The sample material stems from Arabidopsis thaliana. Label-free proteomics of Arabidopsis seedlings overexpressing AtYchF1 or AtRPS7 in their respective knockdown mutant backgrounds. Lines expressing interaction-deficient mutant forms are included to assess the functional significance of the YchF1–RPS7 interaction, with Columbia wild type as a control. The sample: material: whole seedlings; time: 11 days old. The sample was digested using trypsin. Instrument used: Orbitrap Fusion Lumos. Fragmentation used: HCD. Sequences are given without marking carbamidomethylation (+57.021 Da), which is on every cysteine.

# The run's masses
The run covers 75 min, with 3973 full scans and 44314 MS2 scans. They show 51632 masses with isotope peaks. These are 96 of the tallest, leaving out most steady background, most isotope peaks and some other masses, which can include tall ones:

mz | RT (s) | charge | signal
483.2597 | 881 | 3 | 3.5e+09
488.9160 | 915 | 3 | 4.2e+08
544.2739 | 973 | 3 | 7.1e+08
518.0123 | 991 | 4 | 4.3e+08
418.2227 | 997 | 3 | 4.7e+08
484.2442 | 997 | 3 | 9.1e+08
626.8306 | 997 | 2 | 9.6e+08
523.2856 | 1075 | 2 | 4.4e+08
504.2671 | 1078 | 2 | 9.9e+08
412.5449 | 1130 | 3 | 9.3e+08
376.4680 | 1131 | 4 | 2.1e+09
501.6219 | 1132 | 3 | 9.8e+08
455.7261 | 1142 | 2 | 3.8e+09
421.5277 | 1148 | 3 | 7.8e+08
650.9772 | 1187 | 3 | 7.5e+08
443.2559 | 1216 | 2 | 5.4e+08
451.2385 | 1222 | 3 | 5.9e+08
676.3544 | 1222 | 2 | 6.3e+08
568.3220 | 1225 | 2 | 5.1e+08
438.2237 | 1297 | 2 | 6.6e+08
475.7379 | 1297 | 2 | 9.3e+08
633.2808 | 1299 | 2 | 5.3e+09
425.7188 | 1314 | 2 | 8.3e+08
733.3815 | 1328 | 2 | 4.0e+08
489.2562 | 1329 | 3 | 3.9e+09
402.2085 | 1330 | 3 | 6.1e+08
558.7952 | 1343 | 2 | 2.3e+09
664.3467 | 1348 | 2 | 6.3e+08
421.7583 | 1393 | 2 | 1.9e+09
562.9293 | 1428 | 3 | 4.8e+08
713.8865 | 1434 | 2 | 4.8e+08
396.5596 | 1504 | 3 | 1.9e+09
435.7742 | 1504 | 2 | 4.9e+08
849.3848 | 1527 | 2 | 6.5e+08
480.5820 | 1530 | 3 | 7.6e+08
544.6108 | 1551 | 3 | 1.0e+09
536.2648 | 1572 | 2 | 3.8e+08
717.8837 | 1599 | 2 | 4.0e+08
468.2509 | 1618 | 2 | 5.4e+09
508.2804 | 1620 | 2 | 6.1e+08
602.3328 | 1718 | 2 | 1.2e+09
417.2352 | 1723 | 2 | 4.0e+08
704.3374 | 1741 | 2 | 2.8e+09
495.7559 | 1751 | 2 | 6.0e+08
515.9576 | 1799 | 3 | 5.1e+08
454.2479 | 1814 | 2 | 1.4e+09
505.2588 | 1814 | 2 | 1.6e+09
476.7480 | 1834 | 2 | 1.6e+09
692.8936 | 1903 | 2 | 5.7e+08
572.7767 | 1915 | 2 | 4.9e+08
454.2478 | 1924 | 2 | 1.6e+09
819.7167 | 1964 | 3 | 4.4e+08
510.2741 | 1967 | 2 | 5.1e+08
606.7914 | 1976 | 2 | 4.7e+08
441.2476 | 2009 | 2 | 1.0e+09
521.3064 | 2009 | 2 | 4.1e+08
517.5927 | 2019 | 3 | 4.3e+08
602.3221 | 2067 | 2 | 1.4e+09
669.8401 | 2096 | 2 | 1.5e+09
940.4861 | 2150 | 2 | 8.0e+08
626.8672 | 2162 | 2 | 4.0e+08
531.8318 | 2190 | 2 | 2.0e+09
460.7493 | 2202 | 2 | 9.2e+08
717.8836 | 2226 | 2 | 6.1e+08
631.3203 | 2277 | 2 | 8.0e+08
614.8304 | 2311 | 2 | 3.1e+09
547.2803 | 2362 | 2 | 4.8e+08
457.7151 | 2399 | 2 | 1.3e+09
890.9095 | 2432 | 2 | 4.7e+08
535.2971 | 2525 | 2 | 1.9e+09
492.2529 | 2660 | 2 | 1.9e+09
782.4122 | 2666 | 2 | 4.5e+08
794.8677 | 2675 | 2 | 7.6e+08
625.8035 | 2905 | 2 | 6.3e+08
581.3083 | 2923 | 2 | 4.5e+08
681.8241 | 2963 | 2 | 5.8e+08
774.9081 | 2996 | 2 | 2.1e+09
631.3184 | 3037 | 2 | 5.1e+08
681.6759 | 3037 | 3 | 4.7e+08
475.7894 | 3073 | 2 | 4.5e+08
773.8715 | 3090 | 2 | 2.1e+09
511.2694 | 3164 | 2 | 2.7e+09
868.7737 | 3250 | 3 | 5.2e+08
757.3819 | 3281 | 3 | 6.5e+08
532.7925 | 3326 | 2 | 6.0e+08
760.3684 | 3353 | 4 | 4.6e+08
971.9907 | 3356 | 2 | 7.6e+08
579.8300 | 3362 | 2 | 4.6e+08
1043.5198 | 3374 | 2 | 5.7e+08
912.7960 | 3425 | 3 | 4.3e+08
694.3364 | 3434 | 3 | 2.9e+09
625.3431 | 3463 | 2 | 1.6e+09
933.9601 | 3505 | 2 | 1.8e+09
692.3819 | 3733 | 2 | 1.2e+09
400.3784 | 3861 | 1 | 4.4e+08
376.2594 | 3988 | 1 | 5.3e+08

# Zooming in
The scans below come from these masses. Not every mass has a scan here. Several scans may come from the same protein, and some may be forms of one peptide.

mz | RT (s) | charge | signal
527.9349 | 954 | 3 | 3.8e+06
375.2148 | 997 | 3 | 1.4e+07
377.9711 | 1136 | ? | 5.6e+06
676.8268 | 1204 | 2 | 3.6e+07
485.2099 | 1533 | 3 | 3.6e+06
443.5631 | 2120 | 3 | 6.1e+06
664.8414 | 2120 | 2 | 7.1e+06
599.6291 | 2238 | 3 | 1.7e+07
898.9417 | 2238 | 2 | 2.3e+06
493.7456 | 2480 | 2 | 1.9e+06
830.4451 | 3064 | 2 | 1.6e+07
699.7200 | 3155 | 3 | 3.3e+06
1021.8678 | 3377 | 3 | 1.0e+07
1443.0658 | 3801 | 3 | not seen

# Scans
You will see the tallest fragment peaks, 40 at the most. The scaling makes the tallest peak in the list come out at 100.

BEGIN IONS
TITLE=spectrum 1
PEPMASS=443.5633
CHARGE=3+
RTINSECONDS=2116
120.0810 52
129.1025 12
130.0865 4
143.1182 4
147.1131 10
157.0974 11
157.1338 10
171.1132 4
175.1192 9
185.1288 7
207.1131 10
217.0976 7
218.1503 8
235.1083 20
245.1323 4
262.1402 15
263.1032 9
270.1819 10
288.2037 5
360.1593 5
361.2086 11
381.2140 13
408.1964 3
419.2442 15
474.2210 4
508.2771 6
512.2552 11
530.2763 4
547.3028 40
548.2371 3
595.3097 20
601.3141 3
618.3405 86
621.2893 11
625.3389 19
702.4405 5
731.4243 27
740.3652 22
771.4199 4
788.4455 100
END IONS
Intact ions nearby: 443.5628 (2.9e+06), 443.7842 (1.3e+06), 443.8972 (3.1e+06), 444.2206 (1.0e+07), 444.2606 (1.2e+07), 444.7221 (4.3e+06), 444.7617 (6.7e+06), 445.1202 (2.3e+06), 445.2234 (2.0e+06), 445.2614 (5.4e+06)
Identified fragments:
immonium F: 120.0810
y5: 595.3097
y2: 262.1402
y1-H2O: 129.1025
y3: 361.2086
b5: 621.2893
y1: 147.1131
y4: 508.2771
b4: 474.2210
y1-NH3: 130.0865
ID: TKEDFISFVDK
Reliability: 99%
Source protein: Protein disulfide isomerase-like 1-1 (PDIL1-1, Q9XI01)
Likely interfering peptide: VGLAQMLR, 2+, precursor 444.26. Ions: b2 157.0974, y1 175.1192, b3 270.1819, y2 288.2037, y3 419.2442, y4 547.3028, y5 618.3405, y6 731.4243, y7 788.4455

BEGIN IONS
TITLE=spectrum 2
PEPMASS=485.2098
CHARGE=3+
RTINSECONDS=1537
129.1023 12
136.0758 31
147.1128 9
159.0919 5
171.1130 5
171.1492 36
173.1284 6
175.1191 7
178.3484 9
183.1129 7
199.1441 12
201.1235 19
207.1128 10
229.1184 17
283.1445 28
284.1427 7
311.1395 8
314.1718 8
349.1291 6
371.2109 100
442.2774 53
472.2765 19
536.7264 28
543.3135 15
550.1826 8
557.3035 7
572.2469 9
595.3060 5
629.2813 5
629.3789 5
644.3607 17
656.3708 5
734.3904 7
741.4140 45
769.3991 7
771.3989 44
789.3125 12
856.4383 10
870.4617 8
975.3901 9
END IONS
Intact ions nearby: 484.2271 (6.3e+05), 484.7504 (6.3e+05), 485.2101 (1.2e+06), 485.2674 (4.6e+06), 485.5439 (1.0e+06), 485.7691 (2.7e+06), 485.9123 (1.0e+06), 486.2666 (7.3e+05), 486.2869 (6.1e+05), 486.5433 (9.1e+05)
Identified fragments:
immonium Y: 136.0758
a2: 283.1445
y8^2+: 536.7264
y1-H2O: 129.1023
y6: 789.3125
y9^2+: 572.2469
y1: 147.1128
y7: 975.3901
b2: 311.1395
y5: 629.2813
immonium W: 159.0919
ID: FYAPWCGHCQK
Reliability: 95%
Source protein: Protein disulfide isomerase-like 1-1 (PDIL1-1, Q9XI01) (or a close relative)

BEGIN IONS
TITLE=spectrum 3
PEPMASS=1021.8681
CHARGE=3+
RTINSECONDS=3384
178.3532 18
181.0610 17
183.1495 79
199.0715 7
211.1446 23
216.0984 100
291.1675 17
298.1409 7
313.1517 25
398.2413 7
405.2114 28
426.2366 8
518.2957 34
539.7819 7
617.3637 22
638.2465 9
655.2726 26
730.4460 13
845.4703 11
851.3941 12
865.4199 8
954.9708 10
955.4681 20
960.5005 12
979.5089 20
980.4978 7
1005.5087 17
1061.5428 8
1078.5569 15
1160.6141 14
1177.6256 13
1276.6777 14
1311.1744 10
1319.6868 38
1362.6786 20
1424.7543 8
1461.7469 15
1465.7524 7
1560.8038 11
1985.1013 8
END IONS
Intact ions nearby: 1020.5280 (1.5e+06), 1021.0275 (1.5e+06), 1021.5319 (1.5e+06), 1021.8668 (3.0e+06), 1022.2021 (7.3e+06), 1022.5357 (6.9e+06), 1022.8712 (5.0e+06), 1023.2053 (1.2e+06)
Identified fragments:
b2: 216.0984
int(PI-CO): 183.1495
y25^2+: 1319.6868
y5: 518.2957
y4: 405.2114
int(PAENNE): 655.2726
b3: 313.1517
int(PI): 211.1446
y6: 617.3637
y13: 1362.6786
y3: 291.1675
y14: 1461.7469
y11: 1160.6141
y7: 730.4460
y9: 960.5005
y15: 1560.8038
y8: 845.4703
y25-NH3^2+: 1311.1744
b4: 426.2366
y27^2+: 1424.7543
b2-NH3: 199.0715
int(PAE): 298.1409
a4: 398.2413
ID: SQPIPAENNEPVKVVVSDSLDDIVLNSGK
Reliability: 99%
Source protein: Protein disulfide isomerase-like 1-1 (PDIL1-1, Q9XI01)

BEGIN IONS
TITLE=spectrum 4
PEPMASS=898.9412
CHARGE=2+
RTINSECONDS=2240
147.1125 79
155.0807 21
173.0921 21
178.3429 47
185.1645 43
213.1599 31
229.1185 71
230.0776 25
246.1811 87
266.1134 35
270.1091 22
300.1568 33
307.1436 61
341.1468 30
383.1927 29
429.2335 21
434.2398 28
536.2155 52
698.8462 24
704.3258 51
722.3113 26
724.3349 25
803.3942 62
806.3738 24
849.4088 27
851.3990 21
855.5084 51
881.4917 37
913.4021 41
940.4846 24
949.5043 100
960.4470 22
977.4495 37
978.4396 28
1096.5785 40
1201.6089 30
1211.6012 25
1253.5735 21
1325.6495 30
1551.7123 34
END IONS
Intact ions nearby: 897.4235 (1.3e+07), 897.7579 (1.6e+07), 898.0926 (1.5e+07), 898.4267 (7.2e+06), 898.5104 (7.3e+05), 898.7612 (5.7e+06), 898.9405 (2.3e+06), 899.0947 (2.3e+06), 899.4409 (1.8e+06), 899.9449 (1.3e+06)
Identified fragments:
y8: 949.5043
y2: 246.1811
y1: 147.1125
b2: 229.1185
int(PKDTFD): 704.3258
y9: 1096.5785
b14: 1551.7123
b3: 300.1568
y11: 1325.6495
b4-H2O: 383.1927
y10: 1211.6012
y12^2+: 698.8462
ID: LDATANDFPKDTFDVK
Reliability: 99%
Source protein: Protein disulfide isomerase-like 1-1 (PDIL1-1, Q9XI01)

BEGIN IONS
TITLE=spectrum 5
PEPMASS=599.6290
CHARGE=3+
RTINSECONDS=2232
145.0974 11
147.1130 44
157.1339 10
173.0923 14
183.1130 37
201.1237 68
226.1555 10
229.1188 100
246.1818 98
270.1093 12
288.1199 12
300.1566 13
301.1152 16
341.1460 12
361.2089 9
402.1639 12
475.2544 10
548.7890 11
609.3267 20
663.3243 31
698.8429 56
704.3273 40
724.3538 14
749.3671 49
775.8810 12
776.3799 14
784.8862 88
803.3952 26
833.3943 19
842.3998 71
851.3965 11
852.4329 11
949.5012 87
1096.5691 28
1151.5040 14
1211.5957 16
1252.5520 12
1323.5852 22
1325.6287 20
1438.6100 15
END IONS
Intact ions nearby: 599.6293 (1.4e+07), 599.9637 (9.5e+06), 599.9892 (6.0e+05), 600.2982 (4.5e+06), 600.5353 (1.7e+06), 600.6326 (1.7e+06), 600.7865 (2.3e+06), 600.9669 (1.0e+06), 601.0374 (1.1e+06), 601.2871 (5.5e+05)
The same neutral mass as scan 4, at another charge and at about the same time. Shared peaks include scan 4's b3, y1, y2, y8, y9, y10, y11 and y12^2+.
Identified fragments:
b2: 229.1188
y2: 246.1818
y14^2+: 784.8862
y8: 949.5012
y15^2+: 842.3998
a2: 201.1237
y12^2+: 698.8429
y13^2+: 749.3671
y1: 147.1130
int(PKDTFD): 704.3273
y11^2+: 663.3243
y9: 1096.5691
y11: 1325.6287
y5: 609.3267
y15-H2O^2+: 833.3943
y10: 1211.5957
int(AND): 301.1152
int(AT): 173.0923
y14-H2O^2+ isotope: 776.3799
y6: 724.3538
b3: 300.1566
int(DAT-H2O): 270.1093
int(DAT): 288.1199
y14-H2O^2+: 775.8810
int(TAND): 402.1639
y9^2+: 548.7890
int(AT-CO): 145.0974
y8^2+: 475.2544
int(PK): 226.1555
y3: 361.2089
ID: LDATANDFPKDTFDVK
Reliability: 99%
Source protein: Protein disulfide isomerase-like 1-1 (PDIL1-1, Q9XI01)

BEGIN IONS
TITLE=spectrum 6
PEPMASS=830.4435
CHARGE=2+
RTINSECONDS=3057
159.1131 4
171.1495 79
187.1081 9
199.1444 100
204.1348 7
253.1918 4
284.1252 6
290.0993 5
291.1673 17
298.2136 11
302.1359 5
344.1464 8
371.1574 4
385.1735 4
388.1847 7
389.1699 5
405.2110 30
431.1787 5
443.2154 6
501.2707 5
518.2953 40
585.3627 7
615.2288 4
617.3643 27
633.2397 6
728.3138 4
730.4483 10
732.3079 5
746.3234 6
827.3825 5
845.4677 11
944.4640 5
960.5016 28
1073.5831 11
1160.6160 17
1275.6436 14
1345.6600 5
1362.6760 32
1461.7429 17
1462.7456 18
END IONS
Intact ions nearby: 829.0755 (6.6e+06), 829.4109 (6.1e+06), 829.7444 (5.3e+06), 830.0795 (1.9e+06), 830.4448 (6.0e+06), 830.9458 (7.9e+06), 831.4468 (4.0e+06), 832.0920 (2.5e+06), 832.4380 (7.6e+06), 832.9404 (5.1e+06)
Compared with scan 3, this peptide measures about 1403.71 Da lighter. The peaks in common include scan 3's y5, y6, y7, y8, y9, y11, y13 and y14.
Identified fragments:
b2: 199.1444
a2: 171.1495
y5: 518.2953
y13: 1362.6760
y4: 405.2110
y9: 960.5016
y6: 617.3643
y14 isotope: 1462.7456
y14: 1461.7429
y3: 291.1673
y11: 1160.6160
y12: 1275.6436
y10: 1073.5831
b3: 298.2136
y8: 845.4677
y7: 730.4483
y2-NH3: 187.1081
int(LDD): 344.1464
y2: 204.1348
y4-NH3: 388.1847
int(DDIV): 443.2154
int(VSD-H2O): 284.1252
int(SDS): 290.0993
int(VSDS): 389.1699
int(VSD): 302.1359
int(DSLD): 431.1787
y13-NH3: 1345.6600
y5-NH3: 501.2707
ID: VVVSDSLDDIVLNSGK
Reliability: 99%
Source protein: Protein disulfide isomerase-like 1-1 (PDIL1-1, Q9XI01)

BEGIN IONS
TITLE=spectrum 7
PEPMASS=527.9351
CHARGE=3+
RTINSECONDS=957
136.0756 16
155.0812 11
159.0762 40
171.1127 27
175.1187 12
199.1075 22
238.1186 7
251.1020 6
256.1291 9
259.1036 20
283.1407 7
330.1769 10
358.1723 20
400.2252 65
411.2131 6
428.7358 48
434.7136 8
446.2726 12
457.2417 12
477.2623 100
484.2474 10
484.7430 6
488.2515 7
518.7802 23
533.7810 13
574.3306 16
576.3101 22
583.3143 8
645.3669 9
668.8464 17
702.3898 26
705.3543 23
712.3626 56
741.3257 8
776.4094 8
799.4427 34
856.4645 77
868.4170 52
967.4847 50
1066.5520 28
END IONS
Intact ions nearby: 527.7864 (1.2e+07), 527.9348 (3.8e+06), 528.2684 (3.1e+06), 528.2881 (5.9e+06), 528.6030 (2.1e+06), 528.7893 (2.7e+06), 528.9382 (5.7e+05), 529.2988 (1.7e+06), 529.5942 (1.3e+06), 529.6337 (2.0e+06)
Identified fragments:
y13^2+: 712.3626
y7: 868.4170
y8: 967.4847
b2: 159.0762
y9: 1066.5520
y6: 705.3543
y5: 576.3101
int(SGN): 259.1036
int(SGNV): 358.1723
y12^2+: 668.8464
immonium Y: 136.0756
y9^2+: 533.7810
y8^2+: 484.2474
y7^2+: 434.7136
y10^2+: 583.3143
ID: SASGNVVVYEGDRTK
Reliability: 99%
Source protein: Protein disulfide isomerase-like 1-1 (PDIL1-1, Q9XI01) (or a close relative)
Likely interfering peptide: TPGPGAQSALR, 2+, precursor 527.79. Ions: y1 175.1187, b2 199.1075, b3 256.1291, y4 446.2726, y5 574.3306, y6 645.3669, y7 702.3898, y8 799.4427, y9 856.4645

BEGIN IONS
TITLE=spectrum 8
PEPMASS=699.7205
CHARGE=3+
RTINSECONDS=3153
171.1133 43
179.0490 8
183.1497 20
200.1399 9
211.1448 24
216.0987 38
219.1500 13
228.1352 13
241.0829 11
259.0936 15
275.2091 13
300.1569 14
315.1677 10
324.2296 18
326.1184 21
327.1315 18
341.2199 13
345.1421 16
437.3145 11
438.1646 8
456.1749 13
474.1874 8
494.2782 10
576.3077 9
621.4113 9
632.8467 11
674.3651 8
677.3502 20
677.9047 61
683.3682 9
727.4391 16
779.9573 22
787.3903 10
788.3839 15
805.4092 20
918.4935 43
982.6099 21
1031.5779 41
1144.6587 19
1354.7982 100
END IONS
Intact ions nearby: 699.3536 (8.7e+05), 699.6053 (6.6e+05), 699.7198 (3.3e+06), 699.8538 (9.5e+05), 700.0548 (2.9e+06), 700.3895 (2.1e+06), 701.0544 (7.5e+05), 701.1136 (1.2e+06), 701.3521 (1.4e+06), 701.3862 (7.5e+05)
Identified fragments:
y12: 1354.7982
y12^2+: 677.9047
b2: 171.1133
y8: 918.4935
y9: 1031.5779
int(SQ): 216.0987
int(PL): 211.1448
int(PL-CO): 183.1497
y7: 805.4092
y6: 677.3502
y10: 1144.6587
int(ESQ-H2O): 327.1315
int(PLI): 324.2296
int(ESQ): 345.1421
y13^2+: 727.4391
int(EE): 259.0936
y7-NH3: 788.3839
b3: 300.1569
y2: 275.2091
int(QV): 228.1352
int(EE-H2O): 241.0829
int(PLII): 437.3145
int(SQV): 315.1677
y5: 576.3077
int(QV-CO): 200.1399
int(EESQ): 474.1874
ID: GLEESQVPLIIIQTADDKK
Reliability: 99%
Source protein: Protein disulfide isomerase-like 1-1 (PDIL1-1, Q9XI01)

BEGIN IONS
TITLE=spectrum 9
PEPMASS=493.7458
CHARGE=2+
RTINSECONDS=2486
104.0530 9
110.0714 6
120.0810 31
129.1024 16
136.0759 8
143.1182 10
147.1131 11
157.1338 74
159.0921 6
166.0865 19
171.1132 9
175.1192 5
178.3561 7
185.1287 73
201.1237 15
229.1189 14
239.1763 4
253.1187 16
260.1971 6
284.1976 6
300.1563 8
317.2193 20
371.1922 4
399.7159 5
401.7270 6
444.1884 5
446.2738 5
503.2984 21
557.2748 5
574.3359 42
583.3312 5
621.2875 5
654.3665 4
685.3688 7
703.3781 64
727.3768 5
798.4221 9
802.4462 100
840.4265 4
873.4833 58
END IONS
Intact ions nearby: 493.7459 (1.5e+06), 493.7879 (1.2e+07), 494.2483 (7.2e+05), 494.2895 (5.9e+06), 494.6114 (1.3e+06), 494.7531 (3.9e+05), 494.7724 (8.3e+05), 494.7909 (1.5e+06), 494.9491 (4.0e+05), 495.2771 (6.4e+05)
Compared with scan 1, the neutral mass is about 342.19 Da lighter. The peaks in common include that scan's b5. Shifted by that mass: that scan's y4 to 166.0865 (y1 here), y5 to 253.1187 (y2 here).
Identified fragments:
immonium F: 120.0810
y1: 166.0865
y2: 253.1187
b5: 621.2875
ID: TKEDFISF
Reliability: 60%
Source protein: Protein disulfide isomerase-like 1-1 (PDIL1-1, Q9XI01), if the peptide is right

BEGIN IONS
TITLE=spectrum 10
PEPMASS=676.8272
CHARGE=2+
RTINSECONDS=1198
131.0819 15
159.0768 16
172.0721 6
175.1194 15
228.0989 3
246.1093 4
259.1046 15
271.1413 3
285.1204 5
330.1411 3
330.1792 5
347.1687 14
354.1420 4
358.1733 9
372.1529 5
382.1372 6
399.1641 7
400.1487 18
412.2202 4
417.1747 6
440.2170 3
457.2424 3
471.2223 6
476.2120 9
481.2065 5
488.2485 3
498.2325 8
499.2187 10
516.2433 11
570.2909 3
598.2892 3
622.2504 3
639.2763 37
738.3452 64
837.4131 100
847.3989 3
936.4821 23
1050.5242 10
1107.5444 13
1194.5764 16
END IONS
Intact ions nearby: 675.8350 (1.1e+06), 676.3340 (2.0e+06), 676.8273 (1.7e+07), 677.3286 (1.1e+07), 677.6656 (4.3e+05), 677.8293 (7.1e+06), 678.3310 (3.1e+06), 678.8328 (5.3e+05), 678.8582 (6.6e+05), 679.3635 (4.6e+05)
Against scan 7, this peptide measures about 229.14 Da lighter. Shared peaks include that scan's b2. Moved by the same mass: scan 7's y5 to 347.1687 (y3 here), y6 to 476.2120 (y4 here), y7 to 639.2763 (y5 here), y8 to 738.3452 (y6 here), y9 to 837.4131 (y7 here).
Identified fragments:
y7: 837.4131
y6: 738.3452
y5: 639.2763
y8: 936.4821
b5-NH3: 400.1487
b2: 159.0768
y11: 1194.5764
y1: 175.1194
a2: 131.0819
int(SGN): 259.1046
y3: 347.1687
y10: 1107.5444
b6: 516.2433
b6-NH3: 499.2187
y9: 1050.5242
y4: 476.2120
int(SGNV): 358.1733
b6-H2O: 498.2325
b5-H2O: 399.1641
int(GN): 172.0721
b5: 417.1747
b4-H2O: 285.1204
b3: 246.1093
a6: 488.2485
y3-NH3: 330.1411
int(GNV): 271.1413
y5-NH3: 622.2504
b7-NH3: 598.2892
b3-H2O: 228.0989
ID: SASGNVVVYEGDR
Reliability: 99%
Source protein: Protein disulfide isomerase-like 1-1 (PDIL1-1, Q9XI01) (or a close relative)

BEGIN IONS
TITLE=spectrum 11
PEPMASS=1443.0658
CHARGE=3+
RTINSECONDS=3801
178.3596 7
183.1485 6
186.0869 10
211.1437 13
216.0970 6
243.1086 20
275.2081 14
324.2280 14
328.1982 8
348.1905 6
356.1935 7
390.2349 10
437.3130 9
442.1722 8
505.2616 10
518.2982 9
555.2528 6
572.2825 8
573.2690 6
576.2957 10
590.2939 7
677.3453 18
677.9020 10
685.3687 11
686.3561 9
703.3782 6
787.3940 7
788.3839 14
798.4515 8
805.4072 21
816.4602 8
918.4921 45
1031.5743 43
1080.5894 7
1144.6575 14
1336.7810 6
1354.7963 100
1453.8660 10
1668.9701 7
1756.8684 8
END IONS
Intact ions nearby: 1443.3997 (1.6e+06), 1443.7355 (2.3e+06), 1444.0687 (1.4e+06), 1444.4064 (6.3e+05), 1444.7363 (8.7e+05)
Relative to scan 8, the neutral mass is about 2230.04 Da heavier. Shared peaks include scan 8's y5, y6, y7, y8, y9, y10, y12 and y12^2+.
Identified fragments:
y12: 1354.7963
y8: 918.4921
y9: 1031.5743
y7: 805.4072
b3: 243.1086
y6: 677.3453
int(PLI): 324.2280
y10: 1144.6575
y2: 275.2081
y7-NH3: 788.3839
int(PL): 211.1437
b7-H2O: 685.3687
y13: 1453.8660
y3: 390.2349
y12^2+: 677.9020
y4: 505.2616
y5: 576.2957
b2: 186.0869
b7-NH3: 686.3561
int(PLII): 437.3130
a4: 328.1982
b8: 816.4602
b6-H2O: 572.2825
b8-H2O: 798.4515
y7-H2O: 787.3940
b4: 356.1935
b6: 590.2939
b6-NH3: 573.2690
int(LSF): 348.1905
int(SQ): 216.0970
b7: 703.3782
int(PL-CO): 183.1485
y12-H2O: 1336.7810
ID: GQGLSFLLGDAENSQGAFQYFGLEESQVPLIIIQTADDKK
Reliability: 90%
Source protein: Protein disulfide isomerase-like 1-1 (PDIL1-1, Q9XI01)

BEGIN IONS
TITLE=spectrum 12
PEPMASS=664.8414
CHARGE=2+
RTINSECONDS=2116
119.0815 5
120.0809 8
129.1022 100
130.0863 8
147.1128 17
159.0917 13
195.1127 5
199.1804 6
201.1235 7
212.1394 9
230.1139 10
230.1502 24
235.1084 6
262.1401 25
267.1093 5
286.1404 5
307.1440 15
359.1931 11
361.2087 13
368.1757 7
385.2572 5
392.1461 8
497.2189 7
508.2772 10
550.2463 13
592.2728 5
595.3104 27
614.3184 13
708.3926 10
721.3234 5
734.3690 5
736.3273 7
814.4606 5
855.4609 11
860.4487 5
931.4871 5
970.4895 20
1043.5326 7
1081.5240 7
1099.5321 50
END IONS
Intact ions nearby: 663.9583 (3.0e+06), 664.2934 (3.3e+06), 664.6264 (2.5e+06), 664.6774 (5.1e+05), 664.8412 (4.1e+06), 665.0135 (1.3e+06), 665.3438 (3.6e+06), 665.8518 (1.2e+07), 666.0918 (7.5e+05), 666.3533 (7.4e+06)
The same neutral mass as scan 1, in a different charge state and at about the same time. Shared peaks include that scan's y1, y2, y3, y4 and y5.
Identified fragments:
y1-H2O: 129.1022
y9: 1099.5321
y5: 595.3104
y2: 262.1401
b2: 230.1502
y8: 970.4895
y1: 147.1128
y3: 361.2087
y10^2+: 614.3184
y7: 855.4609
b3: 359.1931
y4: 508.2772
y6: 708.3926
b2-H2O: 212.1394
immonium F: 120.0809
int(EDF): 392.1461
y1-NH3: 130.0863
int(IS): 201.1235
y9-H2O: 1081.5240
int(SF): 235.1084
b6: 734.3690
ID: TKEDFISFVDK
Reliability: 99%
Source protein: Protein disulfide isomerase-like 1-1 (PDIL1-1, Q9XI01)

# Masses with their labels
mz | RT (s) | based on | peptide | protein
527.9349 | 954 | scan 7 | SASGNVVVYEGDRTK | PDIL1-1 (or a close relative)
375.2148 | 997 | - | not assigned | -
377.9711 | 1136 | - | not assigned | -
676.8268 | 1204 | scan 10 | SASGNVVVYEGDR | PDIL1-1 (or a close relative)
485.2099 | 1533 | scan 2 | FYAPWCGHCQK | PDIL1-1 (or a close relative)
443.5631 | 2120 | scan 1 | TKEDFISFVDK | PDIL1-1
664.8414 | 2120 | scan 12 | TKEDFISFVDK | PDIL1-1
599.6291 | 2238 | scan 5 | LDATANDFPKDTFDVK | PDIL1-1
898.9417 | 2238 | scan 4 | LDATANDFPKDTFDVK | PDIL1-1
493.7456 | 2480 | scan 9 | TKEDFISF (uncertain) | PDIL1-1, if the peptide is right
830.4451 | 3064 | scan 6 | VVVSDSLDDIVLNSGK | PDIL1-1
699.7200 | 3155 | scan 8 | GLEESQVPLIIIQTADDKK | PDIL1-1
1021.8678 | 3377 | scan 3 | SQPIPAENNEPVKVVVSDSLDDIVLNSGK | PDIL1-1
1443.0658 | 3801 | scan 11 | GQGLSFLLGDAENSQGAFQYFGLEESQVPLIIIQTADDKK | PDIL1-1

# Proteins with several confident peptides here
- Scans 1, 2, 3, 4, 5, 6, 7, 8, 10, 11 and 12: 9 peptides of Protein disulfide isomerase-like 1-1 (PDIL1-1, Q9XI01). These scans cover residues 297-336, 365-393, 399-409, 432-447 and 456-479 of its 501 residues. 3 of the peptides could also come from a close relative. Scan 9 may belong here too.